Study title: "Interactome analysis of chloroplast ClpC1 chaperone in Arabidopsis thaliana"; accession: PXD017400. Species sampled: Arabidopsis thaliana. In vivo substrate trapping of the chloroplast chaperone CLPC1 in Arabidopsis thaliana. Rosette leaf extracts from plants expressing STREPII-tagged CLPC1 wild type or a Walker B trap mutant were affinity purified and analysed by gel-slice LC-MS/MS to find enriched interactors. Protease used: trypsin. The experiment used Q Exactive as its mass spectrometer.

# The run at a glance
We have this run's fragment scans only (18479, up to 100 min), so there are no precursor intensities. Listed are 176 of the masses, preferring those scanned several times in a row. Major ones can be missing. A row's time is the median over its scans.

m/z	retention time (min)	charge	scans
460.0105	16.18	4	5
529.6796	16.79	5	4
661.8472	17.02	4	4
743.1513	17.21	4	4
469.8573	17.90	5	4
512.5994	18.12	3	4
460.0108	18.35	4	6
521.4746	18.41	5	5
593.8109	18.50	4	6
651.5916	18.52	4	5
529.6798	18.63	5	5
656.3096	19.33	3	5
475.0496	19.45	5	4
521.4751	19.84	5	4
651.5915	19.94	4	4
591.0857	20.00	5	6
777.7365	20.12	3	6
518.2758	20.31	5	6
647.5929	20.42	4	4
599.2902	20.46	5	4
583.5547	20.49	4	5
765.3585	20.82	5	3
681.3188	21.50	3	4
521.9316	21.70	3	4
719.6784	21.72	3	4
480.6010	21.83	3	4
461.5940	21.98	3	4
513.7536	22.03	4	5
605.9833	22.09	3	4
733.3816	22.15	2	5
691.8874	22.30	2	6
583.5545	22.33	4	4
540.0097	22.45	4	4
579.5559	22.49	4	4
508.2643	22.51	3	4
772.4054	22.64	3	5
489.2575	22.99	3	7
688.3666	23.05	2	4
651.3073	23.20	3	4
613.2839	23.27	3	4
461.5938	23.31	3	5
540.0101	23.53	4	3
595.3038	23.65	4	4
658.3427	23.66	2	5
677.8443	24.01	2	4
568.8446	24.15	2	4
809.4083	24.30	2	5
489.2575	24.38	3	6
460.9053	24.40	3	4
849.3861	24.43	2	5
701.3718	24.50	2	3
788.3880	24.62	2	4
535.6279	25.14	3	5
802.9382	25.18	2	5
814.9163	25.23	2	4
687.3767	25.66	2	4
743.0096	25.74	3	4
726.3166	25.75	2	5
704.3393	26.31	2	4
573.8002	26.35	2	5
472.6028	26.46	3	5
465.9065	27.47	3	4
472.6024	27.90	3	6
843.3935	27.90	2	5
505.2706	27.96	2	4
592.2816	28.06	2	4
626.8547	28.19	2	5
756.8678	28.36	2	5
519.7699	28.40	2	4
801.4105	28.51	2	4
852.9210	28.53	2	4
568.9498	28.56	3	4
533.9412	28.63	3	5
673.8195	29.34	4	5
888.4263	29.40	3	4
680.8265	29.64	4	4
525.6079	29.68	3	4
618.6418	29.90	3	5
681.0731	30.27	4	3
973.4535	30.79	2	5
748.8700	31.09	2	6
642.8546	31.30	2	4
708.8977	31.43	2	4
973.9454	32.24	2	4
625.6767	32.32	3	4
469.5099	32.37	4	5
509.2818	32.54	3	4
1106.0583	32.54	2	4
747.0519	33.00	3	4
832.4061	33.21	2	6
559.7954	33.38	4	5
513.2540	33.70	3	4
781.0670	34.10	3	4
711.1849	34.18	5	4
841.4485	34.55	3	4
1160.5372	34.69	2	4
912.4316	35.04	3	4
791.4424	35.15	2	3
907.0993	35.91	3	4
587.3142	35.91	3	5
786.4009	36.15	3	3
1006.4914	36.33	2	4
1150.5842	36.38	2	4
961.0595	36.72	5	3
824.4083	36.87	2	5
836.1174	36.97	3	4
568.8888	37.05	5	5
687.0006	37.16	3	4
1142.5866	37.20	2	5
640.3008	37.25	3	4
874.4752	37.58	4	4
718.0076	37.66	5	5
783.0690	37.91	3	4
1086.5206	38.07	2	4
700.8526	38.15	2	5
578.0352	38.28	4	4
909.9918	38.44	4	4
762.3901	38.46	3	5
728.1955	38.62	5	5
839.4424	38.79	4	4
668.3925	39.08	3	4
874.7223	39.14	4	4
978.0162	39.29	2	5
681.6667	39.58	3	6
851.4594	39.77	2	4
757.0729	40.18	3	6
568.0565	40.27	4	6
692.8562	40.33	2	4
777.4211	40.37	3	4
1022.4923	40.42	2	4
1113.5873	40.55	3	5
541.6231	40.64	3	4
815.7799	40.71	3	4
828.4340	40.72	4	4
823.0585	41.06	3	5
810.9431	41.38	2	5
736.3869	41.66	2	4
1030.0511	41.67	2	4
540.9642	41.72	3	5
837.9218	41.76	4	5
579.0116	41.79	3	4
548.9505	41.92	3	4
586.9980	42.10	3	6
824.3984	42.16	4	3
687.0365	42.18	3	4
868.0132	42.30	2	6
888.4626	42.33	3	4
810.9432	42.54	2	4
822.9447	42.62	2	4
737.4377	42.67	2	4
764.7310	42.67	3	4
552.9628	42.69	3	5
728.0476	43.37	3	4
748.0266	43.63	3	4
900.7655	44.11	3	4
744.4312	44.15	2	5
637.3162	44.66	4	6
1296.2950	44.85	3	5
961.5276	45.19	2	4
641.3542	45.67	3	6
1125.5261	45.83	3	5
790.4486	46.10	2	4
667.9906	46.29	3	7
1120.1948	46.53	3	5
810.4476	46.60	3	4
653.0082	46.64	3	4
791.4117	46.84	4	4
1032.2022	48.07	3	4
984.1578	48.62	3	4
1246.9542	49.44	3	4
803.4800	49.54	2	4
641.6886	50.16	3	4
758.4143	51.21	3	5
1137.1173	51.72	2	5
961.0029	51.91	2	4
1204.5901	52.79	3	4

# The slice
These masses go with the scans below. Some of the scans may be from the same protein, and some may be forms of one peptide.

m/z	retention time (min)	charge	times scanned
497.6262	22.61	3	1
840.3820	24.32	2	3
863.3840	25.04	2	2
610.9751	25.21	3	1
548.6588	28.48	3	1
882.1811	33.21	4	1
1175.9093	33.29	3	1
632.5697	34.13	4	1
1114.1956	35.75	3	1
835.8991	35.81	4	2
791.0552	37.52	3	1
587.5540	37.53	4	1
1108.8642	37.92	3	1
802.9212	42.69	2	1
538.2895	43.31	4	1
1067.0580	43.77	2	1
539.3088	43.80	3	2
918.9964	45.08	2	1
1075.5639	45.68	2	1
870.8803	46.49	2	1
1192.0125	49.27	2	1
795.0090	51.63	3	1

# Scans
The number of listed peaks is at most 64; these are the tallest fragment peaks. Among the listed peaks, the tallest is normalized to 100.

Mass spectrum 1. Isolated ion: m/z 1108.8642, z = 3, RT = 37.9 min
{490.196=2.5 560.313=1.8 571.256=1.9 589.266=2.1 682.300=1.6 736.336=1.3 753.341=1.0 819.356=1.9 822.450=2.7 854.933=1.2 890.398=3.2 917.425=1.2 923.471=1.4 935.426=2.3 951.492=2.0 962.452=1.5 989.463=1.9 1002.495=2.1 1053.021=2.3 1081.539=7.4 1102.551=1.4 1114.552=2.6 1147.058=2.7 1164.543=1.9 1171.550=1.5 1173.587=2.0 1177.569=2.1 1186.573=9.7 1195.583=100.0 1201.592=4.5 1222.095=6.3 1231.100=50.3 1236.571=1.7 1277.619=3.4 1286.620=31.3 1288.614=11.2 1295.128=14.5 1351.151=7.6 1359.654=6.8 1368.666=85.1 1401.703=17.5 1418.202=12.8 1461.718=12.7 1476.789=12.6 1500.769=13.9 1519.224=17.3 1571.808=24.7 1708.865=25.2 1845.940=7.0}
Suggested sequence: GMVDSVFQAPMGTGTHHAVLSSYEYVSQGLR
Match probability: 0.99
Could also be: nothing close
Protein: Ribulose bisphosphate carboxylase/oxygenase activase, chloroplastic (RCA, P10896)
Labelled peaks: 490.20 b5+, 560.31 y5+, 571.26 b6-H2O+, 589.27 b6+, 736.34 b7+, 822.45 y7+, 854.93 y15++, 917.43 b9-H2O+, 923.47 y16++, 935.43 b9+, 951.49 y8+, 962.45 b19++, 1002.50 y18++, 1053.02 y19++, 1081.54 y20++, 1114.55 y9+, 1147.06 y21++, 1186.57 y22-H2O++, 1195.58 y22++, 1201.59 y10+, 1222.10 y23-H2O++, 1231.10 y23++, 1286.62 y24-NH3++, 1288.61 y11+, 1295.13 y24++, 1359.65 y25-H2O++, 1368.67 y25++, 1401.70 y12+, 1418.20 y26++, 1461.72 y27++, 1500.77 y13+, 1571.81 y14+, 1708.87 y15+, 1845.94 y16+

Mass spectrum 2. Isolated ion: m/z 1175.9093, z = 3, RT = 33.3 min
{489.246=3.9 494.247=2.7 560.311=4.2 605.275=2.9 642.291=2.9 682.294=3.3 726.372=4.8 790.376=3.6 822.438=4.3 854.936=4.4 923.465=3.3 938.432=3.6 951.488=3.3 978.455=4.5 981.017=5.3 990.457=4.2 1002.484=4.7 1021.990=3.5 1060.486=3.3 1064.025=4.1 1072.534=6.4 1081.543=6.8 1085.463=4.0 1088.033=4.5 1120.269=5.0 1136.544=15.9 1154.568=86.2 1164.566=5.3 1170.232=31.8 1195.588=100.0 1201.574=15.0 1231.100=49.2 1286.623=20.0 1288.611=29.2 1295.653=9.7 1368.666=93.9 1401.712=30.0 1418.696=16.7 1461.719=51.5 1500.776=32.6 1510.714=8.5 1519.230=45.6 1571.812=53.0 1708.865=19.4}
Compared with scan 1, this peptide measures about 201.14 Da heavier. Recurring here: scan 1's y15++, y16++, y18++, y20++, y22++, y23++, y25++ and y27++. Shifted by that mass: that scan's b9+ to 1136.54 (b11+ here).
Suggested sequence: GKGM(ox)VDSVFQAPMGTGTHHAVLSSYEYVSQGLR
Match probability: 0.99
Could also be: nothing close
Protein: Ribulose bisphosphate carboxylase/oxygenase activase, chloroplastic (RCA, P10896)
Labelled peaks: 489.25 b5+, 560.31 y5+, 790.38 b8+, 822.44 y7+, 854.94 y15++, 923.47 y16++, 951.49 y8+, 1002.48 y18++, 1072.53 y20-H2O++, 1081.54 y20++, 1136.54 b11+, 1154.57 b23-NH3++, 1170.23 prec-NH3+++, 1195.59 y22++, 1201.57 y10+, 1231.10 y23++, 1286.62 y24-NH3++, 1288.61 y11+, 1368.67 y25++, 1401.71 y12+, 1461.72 y27++, 1500.78 y13+, 1510.71 y28-NH3++, 1519.23 y28++, 1571.81 y14+, 1708.87 y15+

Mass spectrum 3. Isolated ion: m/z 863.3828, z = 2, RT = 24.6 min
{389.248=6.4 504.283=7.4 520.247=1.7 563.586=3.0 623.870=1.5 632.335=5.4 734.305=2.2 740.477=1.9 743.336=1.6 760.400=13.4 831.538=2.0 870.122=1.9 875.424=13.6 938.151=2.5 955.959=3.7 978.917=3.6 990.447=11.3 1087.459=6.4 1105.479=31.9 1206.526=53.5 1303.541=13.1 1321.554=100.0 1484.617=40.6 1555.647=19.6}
Suggested sequence: GLAYDTS(fo)DDQQDITR
Match probability: 0.90
Could also be: nothing close
Protein: Ribulose bisphosphate carboxylase/oxygenase activase, chloroplastic (RCA, P10896)
Labelled peaks: 389.25 y3+, 504.28 y4+, 520.25 b5+, 632.34 y5+, 734.31 y12-NH3++, 760.40 y6+, 875.42 y7+, 990.45 y8+, 1087.46 y9-H2O+, 1105.48 y9+, 1206.53 y10+, 1303.54 y11-H2O+, 1321.55 y11+, 1484.62 y12+, 1555.65 y13+

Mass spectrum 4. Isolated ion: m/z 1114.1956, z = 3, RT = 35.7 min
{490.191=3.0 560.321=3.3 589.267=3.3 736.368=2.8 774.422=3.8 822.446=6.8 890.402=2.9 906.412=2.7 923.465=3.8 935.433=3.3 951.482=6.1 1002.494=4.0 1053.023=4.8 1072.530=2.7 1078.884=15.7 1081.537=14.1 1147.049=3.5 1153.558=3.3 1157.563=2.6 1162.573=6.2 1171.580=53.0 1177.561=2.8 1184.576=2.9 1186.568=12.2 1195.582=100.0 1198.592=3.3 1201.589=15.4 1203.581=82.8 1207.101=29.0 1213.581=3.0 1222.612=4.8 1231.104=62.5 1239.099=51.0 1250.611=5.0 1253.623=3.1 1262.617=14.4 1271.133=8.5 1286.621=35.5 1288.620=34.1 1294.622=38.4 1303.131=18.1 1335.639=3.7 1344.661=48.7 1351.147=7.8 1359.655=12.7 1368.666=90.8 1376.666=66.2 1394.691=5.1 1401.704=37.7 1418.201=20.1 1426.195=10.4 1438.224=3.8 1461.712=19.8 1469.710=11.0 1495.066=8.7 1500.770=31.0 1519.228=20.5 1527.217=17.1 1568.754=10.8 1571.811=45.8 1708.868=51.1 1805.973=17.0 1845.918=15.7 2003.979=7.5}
Compared with scan 1, the neutral mass is about 15.99 Da heavier. The peaks in common include scan 1's y13+, y14+, y15+, y16+, y16++, y18++, y19++ and y20++. Shifted by that mass, divided by the ion's charge: scan 1's y22++ to 1203.58, y23++ to 1239.10, y24++ to 1303.13, y25++ to 1376.67, y26++ to 1426.20.
Suggested sequence: GMVDSVFQAPM(ox)GTGTHHAVLSSYEYVSQGLR
Match probability: 0.98
Could also be: nothing close
Protein: Ribulose bisphosphate carboxylase/oxygenase activase, chloroplastic (RCA, P10896)
Labelled peaks: 490.19 b5+, 560.32 y5+, 589.27 b6+, 822.45 y7+, 923.47 y16++, 935.43 b9+, 951.48 y8+, 1002.49 y18++, 1053.02 y19++, 1072.53 y20-H2O++, 1081.54 y20++, 1171.58 y22-CH4SO++, 1184.58 y10-NH3+, 1201.59 y10+, 1203.58 y22++, 1207.10 y23-CH4SO++, 1239.10 y23++, 1271.13 y24-CH4SO++, 1288.62 y11+, 1294.62 y24-NH3++, 1303.13 y24++, 1344.66 y25-CH4SO++, 1376.67 y25++, 1401.70 y12+, 1426.20 y26++, 1469.71 y27++, 1500.77 y13+, 1571.81 y14+, 1708.87 y15+, 1845.92 y16+, 2003.98 y18+

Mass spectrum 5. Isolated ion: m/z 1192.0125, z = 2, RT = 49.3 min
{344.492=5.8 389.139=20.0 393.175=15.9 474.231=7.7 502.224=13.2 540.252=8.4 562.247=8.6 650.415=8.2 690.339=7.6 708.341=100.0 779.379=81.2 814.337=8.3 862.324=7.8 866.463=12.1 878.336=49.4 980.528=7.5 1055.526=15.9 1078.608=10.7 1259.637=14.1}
Suggested sequence: (pyro)-QYNLDNM(ox)MDGFYIAPAFMDK
Match probability: 0.75
Could also be: (pyro)-QYNLDNMM(ox)DGFYIAPAFMDK (prob. 0.15)
Protein: Ribulose bisphosphate carboxylase/oxygenase activase, chloroplastic (RCA, P10896)
Labelled peaks (top candidate): 389.14 b3+, 393.18 y3+, 502.22 b4+, 540.25 y4+, 690.34 y6-H2O+, 708.34 y6+, 779.38 y7+, 814.34 b7-CH4SO+, 878.34 b7+, 1055.53 y9+, 1259.64 y11+

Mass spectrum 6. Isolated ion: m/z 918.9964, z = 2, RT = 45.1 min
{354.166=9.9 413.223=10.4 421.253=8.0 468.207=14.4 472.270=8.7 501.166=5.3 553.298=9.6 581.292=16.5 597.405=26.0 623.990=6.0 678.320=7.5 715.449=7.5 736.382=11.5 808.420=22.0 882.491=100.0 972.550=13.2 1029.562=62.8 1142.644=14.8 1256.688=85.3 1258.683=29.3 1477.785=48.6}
Suggested sequence: (pyro)-QLENLNLFPHNIVFR
Match probability: 0.99
Could also be: nothing close
Protein: UDP-glycosyltransferase 79B2 (UGT79B2, Q9T080)
Labelled peaks: 354.17 b3+, 421.25 y3+, 468.21 b4+, 553.30 a5+, 581.29 b5+, 808.42 b7+, 882.49 y7+, 1029.56 y8+, 1142.64 y9+, 1256.69 y10+

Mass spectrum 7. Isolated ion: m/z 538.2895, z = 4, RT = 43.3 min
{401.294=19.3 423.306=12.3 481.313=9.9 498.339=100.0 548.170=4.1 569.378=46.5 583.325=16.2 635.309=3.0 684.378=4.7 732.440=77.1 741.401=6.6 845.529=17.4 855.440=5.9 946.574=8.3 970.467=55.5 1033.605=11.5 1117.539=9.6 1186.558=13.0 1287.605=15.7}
Suggested sequence: VPIIC(cam)TGNDFSTLYAPLIR
Match probability: 0.98
Could also be: nothing close
Protein: Ribulose bisphosphate carboxylase/oxygenase activase, chloroplastic (RCA, P10896)
Labelled peaks: 401.29 y3+, 481.31 y4-NH3+, 498.34 y4+, 569.38 y5+, 583.33 b5+, 684.38 b6+, 732.44 y6+, 741.40 b7+, 845.53 y7+, 855.44 b8+, 946.57 y8+, 970.47 b9+, 1033.61 y9+, 1117.54 b10+, 1186.56 b11-H2O+, 1287.61 b12-H2O+

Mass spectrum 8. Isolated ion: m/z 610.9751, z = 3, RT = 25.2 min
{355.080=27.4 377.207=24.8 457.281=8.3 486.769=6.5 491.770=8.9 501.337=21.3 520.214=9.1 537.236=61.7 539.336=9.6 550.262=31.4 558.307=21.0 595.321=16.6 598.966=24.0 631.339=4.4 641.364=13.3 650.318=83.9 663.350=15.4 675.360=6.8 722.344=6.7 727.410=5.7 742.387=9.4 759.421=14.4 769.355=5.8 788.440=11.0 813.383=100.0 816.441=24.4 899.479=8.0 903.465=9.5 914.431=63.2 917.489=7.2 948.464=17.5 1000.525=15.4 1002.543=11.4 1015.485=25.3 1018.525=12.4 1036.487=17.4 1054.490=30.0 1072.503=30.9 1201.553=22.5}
Suggested sequence: KLGQGQFGTTYLC(cam)TEK
Match probability: 0.90
Could also be: nothing close
Protein: Calcium-dependent protein kinase 4 (CPK4, Q38869) (or a close relative)
Labelled peaks: 377.21 y3+, 520.21 y4-NH3+, 537.24 y4+, 595.32 b6-NH3+, 650.32 y5+, 742.39 b7-NH3+, 759.42 b7+, 788.44 a8+, 813.38 y6+, 816.44 b8+, 899.48 b9-H2O+, 914.43 y7+, 917.49 b9+, 1000.53 b10-H2O+, 1015.49 y8+, 1018.53 b10+, 1054.49 y9-H2O+, 1072.50 y9+, 1201.55 y10-H2O+

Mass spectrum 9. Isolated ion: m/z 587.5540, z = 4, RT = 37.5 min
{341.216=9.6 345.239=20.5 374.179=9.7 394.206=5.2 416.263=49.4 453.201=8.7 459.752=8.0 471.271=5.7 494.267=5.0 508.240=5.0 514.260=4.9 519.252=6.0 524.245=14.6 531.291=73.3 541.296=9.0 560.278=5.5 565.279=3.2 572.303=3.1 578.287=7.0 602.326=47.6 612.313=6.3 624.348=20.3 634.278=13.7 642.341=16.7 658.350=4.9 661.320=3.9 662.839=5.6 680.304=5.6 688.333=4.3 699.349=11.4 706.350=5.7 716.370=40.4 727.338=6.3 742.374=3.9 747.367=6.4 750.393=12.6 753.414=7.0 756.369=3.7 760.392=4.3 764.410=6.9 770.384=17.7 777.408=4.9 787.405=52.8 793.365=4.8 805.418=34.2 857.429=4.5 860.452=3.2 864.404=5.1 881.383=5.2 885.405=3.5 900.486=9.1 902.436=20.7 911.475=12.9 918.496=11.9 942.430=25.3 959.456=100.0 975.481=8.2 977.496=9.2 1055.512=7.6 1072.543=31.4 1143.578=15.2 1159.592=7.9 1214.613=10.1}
Suggested sequence: VQLAETYLSQAALGDANADAIGR
Match probability: 0.99
Could also be: nothing close
Protein: Ribulose bisphosphate carboxylase/oxygenase activase, chloroplastic (RCA, P10896)
Labelled peaks: 341.22 b3+, 394.21 y8++, 416.26 y4+, 514.26 y5-NH3+, 531.29 y5+, 541.30 b5+, 602.33 y6+, 642.34 b6+, 662.84 y14-H2O++, 699.35 y7-NH3+, 706.35 y15-H2O++, 716.37 y7+, 770.38 y8-NH3+, 787.41 y8+, 805.42 b7+, 885.41 y9-NH3+, 900.49 b8-H2O+, 902.44 y9+, 918.50 b8+, 942.43 y10-NH3+, 959.46 y10+, 1055.51 y11-NH3+, 1072.54 y11+, 1143.58 y12+, 1214.61 y13+

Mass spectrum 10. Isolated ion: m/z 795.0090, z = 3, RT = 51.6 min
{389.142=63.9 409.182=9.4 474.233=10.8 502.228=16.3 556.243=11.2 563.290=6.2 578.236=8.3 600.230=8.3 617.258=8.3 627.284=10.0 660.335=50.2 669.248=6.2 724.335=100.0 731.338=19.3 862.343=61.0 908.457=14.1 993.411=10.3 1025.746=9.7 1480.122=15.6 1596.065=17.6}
Suggested sequence: (pyro)-QYNLDNMMDGFYIAPAFM(ox)DK
Match probability: 0.90
Could also be: nothing close
Protein: Ribulose bisphosphate carboxylase/oxygenase activase, chloroplastic (RCA, P10896)
Labelled peaks: 389.14 b3+, 409.18 y3+, 474.23 a4+, 502.23 b4+, 556.24 y4+, 600.23 b5-NH3+, 617.26 b5+, 627.28 y5+, 660.34 y6-CH4SO+, 724.34 y6+, 862.34 b7+, 908.46 y8+

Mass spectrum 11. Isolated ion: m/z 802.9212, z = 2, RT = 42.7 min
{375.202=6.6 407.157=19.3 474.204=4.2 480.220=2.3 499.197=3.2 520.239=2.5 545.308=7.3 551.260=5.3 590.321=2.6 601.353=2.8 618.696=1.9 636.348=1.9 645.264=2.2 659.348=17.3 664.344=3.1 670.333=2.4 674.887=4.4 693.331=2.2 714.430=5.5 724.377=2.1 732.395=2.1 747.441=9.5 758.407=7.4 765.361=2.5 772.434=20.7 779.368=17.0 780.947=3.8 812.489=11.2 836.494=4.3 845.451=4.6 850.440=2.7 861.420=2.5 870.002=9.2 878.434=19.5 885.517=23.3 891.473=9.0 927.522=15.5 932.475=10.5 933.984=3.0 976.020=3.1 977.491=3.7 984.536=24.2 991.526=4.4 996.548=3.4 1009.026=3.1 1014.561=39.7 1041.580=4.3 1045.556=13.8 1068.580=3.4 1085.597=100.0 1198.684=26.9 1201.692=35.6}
Suggested sequence: YDQIAELLNGIAER
Match probability: 0.99
Could also be: nothing close
Protein: Glutamate--cysteine ligase, chloroplastic (GSH1, P46309)
Labelled peaks: 375.20 y3+, 407.16 b3+, 520.24 b4+, 545.31 y5+, 659.35 y6+, 772.43 y7+, 885.52 y8+, 996.55 y9-H2O+, 1014.56 y9+, 1068.58 y10-NH3+, 1085.60 y10+, 1198.68 y11+

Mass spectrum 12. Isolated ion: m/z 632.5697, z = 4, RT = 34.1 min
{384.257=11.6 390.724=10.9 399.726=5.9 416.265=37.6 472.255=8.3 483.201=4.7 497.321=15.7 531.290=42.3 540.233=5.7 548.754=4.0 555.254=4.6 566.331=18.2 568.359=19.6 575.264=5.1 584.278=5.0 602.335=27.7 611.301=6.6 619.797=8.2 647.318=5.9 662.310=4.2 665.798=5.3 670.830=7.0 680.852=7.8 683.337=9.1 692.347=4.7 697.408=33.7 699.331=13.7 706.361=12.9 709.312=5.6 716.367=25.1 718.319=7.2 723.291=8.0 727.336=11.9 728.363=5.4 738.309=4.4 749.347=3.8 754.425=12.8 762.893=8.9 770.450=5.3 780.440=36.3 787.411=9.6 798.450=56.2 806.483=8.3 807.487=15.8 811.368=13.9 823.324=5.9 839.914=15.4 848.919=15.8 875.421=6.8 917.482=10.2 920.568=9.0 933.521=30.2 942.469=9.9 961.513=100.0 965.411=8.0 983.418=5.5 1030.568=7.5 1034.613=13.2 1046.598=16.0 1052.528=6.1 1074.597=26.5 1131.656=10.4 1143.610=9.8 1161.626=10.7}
Compared with scan 9, the neutral mass is about 180.06 Da heavier. Shared peaks include scan 9's y4+, y5+, y6+, y7+ and y8+.
Suggested sequence: RVQLAETYLSQAALGDANADAIGR and an aluminium ion in place of three protons (+23.958 Da), position not fixed by the fragments
Match probability: 0.90
Could also be: nothing close
Protein: Ribulose bisphosphate carboxylase/oxygenase activase, chloroplastic (RCA, P10896)
Labelled peaks: 390.72 b7-H2O++, 399.73 b7++, 416.27 y4+, 472.26 b8-H2O++, 483.20 y10-H2O++, 497.32 b4+, 531.29 y5+, 540.23 y11-NH3++, 548.75 y11++, 568.36 b5+, 575.26 y12-H2O++, 584.28 y12++, 602.34 y6+, 619.80 y13++, 697.41 b6+, 699.33 y7-NH3+, 716.37 y7+, 718.32 y15-H2O++, 727.34 y15++, 770.45 a7+, 780.44 b7-H2O+, 787.41 y8+, 798.45 b7+, 933.52 a8+, 961.51 b8+, 965.41 y10-H2O+, 983.42 y10+, 1046.60 a9+, 1074.60 b9+, 1143.61 b10-H2O+, 1161.63 b10+

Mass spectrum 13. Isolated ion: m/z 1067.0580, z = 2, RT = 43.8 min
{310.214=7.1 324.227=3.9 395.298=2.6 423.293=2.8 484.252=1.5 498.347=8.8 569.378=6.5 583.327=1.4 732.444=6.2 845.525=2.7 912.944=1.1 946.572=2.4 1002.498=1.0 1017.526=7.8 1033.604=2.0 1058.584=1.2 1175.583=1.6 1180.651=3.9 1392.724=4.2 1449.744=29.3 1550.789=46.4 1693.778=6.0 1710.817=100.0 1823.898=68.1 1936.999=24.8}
Against scan 7, the neutral mass is about 17.03 Da lighter. Recurring here: scan 7's b5+, y4+, y5+, y6+, y7+, y8+ and y9+.
Suggested sequence: VPIIC(cam)TGN(-nh3)DFSTLYAPLIR
Match probability: 0.70
Could also be: none of these (prob. 0.30)
Protein: Ribulose bisphosphate carboxylase/oxygenase activase, chloroplastic (RCA, P10896), if the peptide is right
Labelled peaks: 310.21 b3+, 324.23 internal PII, 423.29 b4+, 498.35 y4+, 569.38 y5+, 583.33 b5+, 732.44 y6+, 845.53 y7+, 946.57 y8+, 1017.53 y18++, 1033.60 y9+, 1392.72 y12+, 1449.74 y13+, 1550.79 y14+, 1693.78 y15-NH3+, 1710.82 y15+, 1823.90 y16+, 1937.00 y17+

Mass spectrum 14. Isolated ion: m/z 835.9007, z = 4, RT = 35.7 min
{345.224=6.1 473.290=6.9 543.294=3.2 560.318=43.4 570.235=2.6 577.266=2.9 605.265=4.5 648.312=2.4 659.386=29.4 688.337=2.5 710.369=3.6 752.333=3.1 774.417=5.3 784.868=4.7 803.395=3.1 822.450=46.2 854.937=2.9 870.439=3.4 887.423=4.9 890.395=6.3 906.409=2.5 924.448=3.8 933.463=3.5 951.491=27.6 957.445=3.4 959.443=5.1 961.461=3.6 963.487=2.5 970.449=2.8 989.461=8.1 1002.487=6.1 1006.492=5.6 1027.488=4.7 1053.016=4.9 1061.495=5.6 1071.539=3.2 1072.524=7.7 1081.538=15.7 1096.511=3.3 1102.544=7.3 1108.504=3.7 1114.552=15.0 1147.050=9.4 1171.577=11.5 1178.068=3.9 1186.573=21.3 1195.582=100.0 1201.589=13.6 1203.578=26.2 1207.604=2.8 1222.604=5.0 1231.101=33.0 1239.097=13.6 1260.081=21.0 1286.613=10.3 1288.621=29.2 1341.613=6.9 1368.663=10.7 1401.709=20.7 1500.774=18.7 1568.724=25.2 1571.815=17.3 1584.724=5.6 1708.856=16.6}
The same neutral mass as scan 4, at another charge and at about the same time. A modification may sit on another residue here, which would move the fragments between the two sites. Recurring here: scan 4's y11+, y12+, y13+, y14+, y15+, y18++, y19++ and y20++.
Suggested sequence: GM(ox)VDSVFQAPMGTGTHHAVLSSYEYVSQGLR
Match probability: 0.99
Could also be: nothing close
Protein: Ribulose bisphosphate carboxylase/oxygenase activase, chloroplastic (RCA, P10896)
Labelled peaks: 345.22 y3+, 473.29 y4+, 543.29 y5-NH3+, 560.32 y5+, 577.27 a6+, 605.27 b6+, 659.39 y6+, 688.34 b7-CH4SO+, 752.33 b7+, 822.45 y7+, 854.94 y15++, 887.42 b9-CH4SO+, 951.49 y8+, 970.45 b19++, 1002.49 y18++, 1053.02 y19++, 1061.50 b21-H2O++, 1072.52 y20-H2O++, 1081.54 y20++, 1114.55 y9+, 1147.05 y21++, 1186.57 y22-H2O++, 1195.58 y22++, 1201.59 y10+, 1222.60 y23-NH3++, 1231.10 y23++, 1260.08 b24++, 1286.61 y24-NH3++, 1288.62 y11+, 1341.61 b25++, 1368.66 y25++, 1401.71 y12+, 1500.77 y13+, 1568.72 b16-CH4SO+, 1571.82 y14+, 1708.86 y15+

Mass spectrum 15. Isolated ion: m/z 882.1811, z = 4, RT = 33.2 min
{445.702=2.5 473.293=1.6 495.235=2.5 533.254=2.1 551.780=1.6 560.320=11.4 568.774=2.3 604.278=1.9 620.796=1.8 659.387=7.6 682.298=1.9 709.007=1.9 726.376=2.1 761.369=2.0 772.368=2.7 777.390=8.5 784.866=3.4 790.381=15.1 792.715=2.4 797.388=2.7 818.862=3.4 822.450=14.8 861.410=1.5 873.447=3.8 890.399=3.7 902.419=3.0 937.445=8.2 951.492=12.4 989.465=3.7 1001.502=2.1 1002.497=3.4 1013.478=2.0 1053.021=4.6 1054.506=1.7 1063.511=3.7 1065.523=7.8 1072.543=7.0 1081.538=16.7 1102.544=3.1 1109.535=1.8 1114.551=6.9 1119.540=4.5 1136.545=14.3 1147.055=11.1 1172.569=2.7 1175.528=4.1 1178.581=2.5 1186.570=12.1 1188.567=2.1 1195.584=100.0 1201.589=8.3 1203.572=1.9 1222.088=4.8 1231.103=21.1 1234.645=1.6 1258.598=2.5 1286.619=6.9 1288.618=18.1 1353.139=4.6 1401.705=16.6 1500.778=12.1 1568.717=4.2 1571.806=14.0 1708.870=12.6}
Same neutral mass as scan 2, at another charge and at about the same time. The peaks in common include scan 2's y12+, y13+, y14+, y15+, y18++, y20++, y22++ and y23++.
Suggested sequence: GKGM(ox)VDSVFQAPMGTGTHHAVLSSYEYVSQGLR
Match probability: 0.99
Could also be: nothing close
Protein: Ribulose bisphosphate carboxylase/oxygenase activase, chloroplastic (RCA, P10896)
Labelled peaks: 533.25 b10++, 560.32 y5+, 568.77 b11++, 604.28 b6+, 659.39 y6+, 709.01 b21+++, 726.38 b8-CH4SO+, 772.37 b8-H2O+, 777.39 y14-H2O++, 790.38 b8+, 797.39 y22+++, 822.45 y7+, 873.45 b9-CH4SO+, 937.45 b9+, 951.49 y8+, 989.47 b28+++, 1001.50 b10-CH4SO+, 1002.50 y18++, 1013.48 b20++, 1053.02 y19++, 1054.51 b21-NH3++, 1065.52 b10+, 1072.54 y20-H2O++, 1081.54 y20++, 1114.55 y9+, 1119.54 b22++, 1136.55 b11+, 1147.06 y21++, 1186.57 y22-H2O++, 1195.58 y22++, 1201.59 y10+, 1222.09 y23-H2O++, 1231.10 y23++, 1286.62 y24-NH3++, 1288.62 y11+, 1401.71 y12+, 1500.78 y13+, 1571.81 y14+, 1708.87 y15+

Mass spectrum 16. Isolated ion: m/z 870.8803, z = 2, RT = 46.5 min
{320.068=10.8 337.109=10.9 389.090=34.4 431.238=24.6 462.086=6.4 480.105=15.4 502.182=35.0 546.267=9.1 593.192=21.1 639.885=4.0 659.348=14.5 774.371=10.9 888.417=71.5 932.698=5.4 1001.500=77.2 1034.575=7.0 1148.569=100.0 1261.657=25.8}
Suggested sequence: (fo)-MC(cam)C(cam)LFINDLDAGAGR
Match probability: 0.90
Could also be: nothing close
Protein: Ribulose bisphosphate carboxylase/oxygenase activase, chloroplastic (RCA, P10896)
Labelled peaks: 320.07 b2+, 431.24 y5+, 480.11 b3+, 546.27 y6+, 593.19 b4+, 659.35 y7+, 774.37 y8+, 888.42 y9+, 1001.50 y10+, 1148.57 y11+, 1261.66 y12+

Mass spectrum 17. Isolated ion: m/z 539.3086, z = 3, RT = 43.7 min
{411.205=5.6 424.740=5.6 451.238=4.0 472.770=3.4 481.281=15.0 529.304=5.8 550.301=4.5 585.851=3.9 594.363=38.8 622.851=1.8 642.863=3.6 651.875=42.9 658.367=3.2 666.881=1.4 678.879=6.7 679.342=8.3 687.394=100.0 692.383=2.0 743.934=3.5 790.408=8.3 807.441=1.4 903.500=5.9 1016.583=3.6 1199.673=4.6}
Suggested sequence: EIGELIAKAMEKVGK
Match probability: 0.90
Could also be: nothing close
Protein: Chaperonin CPN60, mitochondrial (CPN60, P29197)
Labelled peaks: 472.77 y9-NH3++, 481.28 y9++, 529.30 y10-NH3++, 585.85 y11-NH3++, 594.36 y11++, 678.88 y13-NH3++, 687.39 y13++, 743.93 y14++

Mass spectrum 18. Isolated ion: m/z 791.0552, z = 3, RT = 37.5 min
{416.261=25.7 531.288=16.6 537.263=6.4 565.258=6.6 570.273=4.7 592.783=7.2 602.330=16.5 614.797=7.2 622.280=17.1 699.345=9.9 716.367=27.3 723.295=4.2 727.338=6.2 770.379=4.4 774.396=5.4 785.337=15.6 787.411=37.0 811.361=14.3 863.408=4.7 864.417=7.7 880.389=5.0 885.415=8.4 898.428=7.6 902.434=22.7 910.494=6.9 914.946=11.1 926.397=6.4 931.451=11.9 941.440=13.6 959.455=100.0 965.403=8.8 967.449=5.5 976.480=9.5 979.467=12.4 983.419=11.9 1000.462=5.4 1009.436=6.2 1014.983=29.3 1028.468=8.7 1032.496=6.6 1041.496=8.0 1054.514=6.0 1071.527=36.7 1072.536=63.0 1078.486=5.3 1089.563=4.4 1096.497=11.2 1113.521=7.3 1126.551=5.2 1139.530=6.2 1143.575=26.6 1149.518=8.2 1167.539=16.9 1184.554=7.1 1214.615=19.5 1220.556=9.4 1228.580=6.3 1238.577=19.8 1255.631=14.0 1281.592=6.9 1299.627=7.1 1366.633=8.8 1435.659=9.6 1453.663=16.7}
Suggested sequence: unknown

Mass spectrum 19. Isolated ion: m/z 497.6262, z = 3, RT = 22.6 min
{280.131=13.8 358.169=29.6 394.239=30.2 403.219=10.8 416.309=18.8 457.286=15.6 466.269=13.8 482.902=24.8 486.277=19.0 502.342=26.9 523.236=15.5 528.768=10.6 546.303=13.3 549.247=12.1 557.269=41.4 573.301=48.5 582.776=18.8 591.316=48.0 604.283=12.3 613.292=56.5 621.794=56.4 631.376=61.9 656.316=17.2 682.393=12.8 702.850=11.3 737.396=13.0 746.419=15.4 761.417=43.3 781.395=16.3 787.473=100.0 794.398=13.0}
Suggested sequence: KFVESLGVEK(cam)IGK
Match probability: 0.30
Could also be: none of these (prob. 0.70)
Protein: Ribulose bisphosphate carboxylase/oxygenase activase, chloroplastic (RCA, P10896), if the peptide is right
Labelled peaks: 394.24 y7++, 486.28 b4-H2O+, 502.34 y4+, 573.30 b5-H2O+, 591.32 b5+, 631.38 y5+, 761.42 b7+, 787.47 y7+

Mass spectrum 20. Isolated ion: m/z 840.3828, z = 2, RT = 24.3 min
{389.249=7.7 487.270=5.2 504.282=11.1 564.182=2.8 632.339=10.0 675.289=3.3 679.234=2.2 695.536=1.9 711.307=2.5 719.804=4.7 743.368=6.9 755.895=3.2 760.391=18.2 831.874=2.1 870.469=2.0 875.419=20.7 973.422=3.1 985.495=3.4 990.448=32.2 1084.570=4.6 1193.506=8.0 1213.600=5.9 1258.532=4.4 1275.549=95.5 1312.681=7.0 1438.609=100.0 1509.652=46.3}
Relative to scan 3, this peptide measures about 46.00 Da lighter. Shared peaks include scan 3's y3+, y4+, y5+, y6+, y7+ and y8+. Moved by the same mass: that scan's y11+ to 1275.55, y12+ to 1438.61, y13+ to 1509.65.
Suggested sequence: GLAYD(-h2o)TSDDQQDITR
Match probability: 0.55
Could also be: GLAYDT(-h2o)SDDQQDITR (prob. 0.20); GLAYDTS(-h2o)DDQQDITR (prob. 0.10)
Protein: Ribulose bisphosphate carboxylase/oxygenase activase, chloroplastic (RCA, P10896)
Labelled peaks (top candidate): 389.25 y3+, 504.28 y4+, 632.34 y5+, 711.31 y12-NH3++, 719.80 y12++, 743.37 y6-NH3+, 760.39 y6+, 831.87 prec-NH3++, 875.42 y7+, 973.42 y8-NH3+, 990.45 y8+, 1258.53 y11-NH3+, 1275.55 y11+, 1438.61 y12+, 1509.65 y13+

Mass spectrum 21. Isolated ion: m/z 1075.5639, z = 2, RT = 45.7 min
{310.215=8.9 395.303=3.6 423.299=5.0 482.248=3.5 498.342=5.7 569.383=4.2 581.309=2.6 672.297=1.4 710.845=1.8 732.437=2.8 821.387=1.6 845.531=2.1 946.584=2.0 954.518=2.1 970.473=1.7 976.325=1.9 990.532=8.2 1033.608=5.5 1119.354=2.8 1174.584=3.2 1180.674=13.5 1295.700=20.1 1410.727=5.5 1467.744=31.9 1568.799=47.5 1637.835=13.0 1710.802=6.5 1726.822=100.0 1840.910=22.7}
The same neutral mass as scan 7, in a different charge state, but 2 min later. Recurring here: that scan's b9+, y4+, y5+, y6+, y7+, y8+ and y9+.
Suggested sequence: VPIIC(cam)TGNDFSTLYAPLIR
Match probability: 0.90
Could also be: nothing close
Protein: Ribulose bisphosphate carboxylase/oxygenase activase, chloroplastic (RCA, P10896)
Labelled peaks: 310.22 b3+, 395.30 a4+, 423.30 b4+, 498.34 y4+, 569.38 y5+, 732.44 y6+, 845.53 y7+, 946.58 y8+, 970.47 b9+, 1033.61 y9+, 1180.67 y10+, 1295.70 y11+, 1710.80 y15-NH3+, 1840.91 y16+

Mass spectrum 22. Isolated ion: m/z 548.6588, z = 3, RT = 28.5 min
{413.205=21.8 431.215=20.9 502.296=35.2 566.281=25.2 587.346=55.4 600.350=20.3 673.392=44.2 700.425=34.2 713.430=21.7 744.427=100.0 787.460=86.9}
Suggested sequence: KIVSSTGALSLTEIPK
Match probability: 0.90
Could also be: nothing close
Protein: Dihydrolipoyl dehydrogenase 2, mitochondrial (LPD2, Q9M5K2)
Labelled peaks: 431.22 internal SLTE, 587.35 y5+, 673.39 b7+, 700.43 y6+, 744.43 b8+, 787.46 y7+

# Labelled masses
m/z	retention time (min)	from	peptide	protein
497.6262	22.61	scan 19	KFVESLGVEK(cam)IGK (only a guess)	RCA, if the peptide is right
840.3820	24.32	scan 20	GLAYD(-h2o)TSDDQQDITR (site uncertain)	RCA
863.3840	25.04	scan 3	GLAYDTS(fo)DDQQDITR	RCA
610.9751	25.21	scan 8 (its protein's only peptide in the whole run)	KLGQGQFGTTYLC(cam)TEK	CPK4 (or a close relative) (rests on one peptide)
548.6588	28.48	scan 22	KIVSSTGALSLTEIPK	LPD2
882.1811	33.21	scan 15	GKGM(ox)VDSVFQAPMGTGTHHAVLSSYEYVSQGLR	RCA
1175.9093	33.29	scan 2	GKGM(ox)VDSVFQAPMGTGTHHAVLSSYEYVSQGLR	RCA
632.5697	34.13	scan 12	RVQLAETYLSQAALGDANADAIGR and an aluminium ion in place of three protons (+23.958 Da), position not fixed by the fragments	RCA
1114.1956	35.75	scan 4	GMVDSVFQAPM(ox)GTGTHHAVLSSYEYVSQGLR	RCA
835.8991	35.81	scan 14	GM(ox)VDSVFQAPMGTGTHHAVLSSYEYVSQGLR	RCA
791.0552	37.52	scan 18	unlabelled	-
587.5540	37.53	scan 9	VQLAETYLSQAALGDANADAIGR	RCA
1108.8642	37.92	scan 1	GMVDSVFQAPMGTGTHHAVLSSYEYVSQGLR	RCA
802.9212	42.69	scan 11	YDQIAELLNGIAER	GSH1
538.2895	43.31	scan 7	VPIIC(cam)TGNDFSTLYAPLIR	RCA
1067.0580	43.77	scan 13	VPIIC(cam)TGN(-nh3)DFSTLYAPLIR (uncertain)	RCA, if the peptide is right
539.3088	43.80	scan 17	EIGELIAKAMEKVGK	CPN60
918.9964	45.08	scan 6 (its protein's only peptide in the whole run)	(pyro)-QLENLNLFPHNIVFR	UGT79B2 (rests on one peptide)
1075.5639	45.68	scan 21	VPIIC(cam)TGNDFSTLYAPLIR	RCA
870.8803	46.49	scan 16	(fo)-MC(cam)C(cam)LFINDLDAGAGR	RCA
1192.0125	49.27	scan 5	(pyro)-QYNLDNM(ox)MDGFYIAPAFMDK (site uncertain)	RCA
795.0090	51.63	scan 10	(pyro)-QYNLDNMMDGFYIAPAFM(ox)DK	RCA

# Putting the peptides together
- Scans 1, 2, 3, 4, 5, 7, 9, 10, 12, 14, 15, 16, 20 and 21: 8 peptides of Ribulose bisphosphate carboxylase/oxygenase activase, chloroplastic (RCA, P10896). These scans cover residues 73-140, 222-236, 278-296 and 409-432 of its 474 residues. Scans 13 and 19 may belong here too.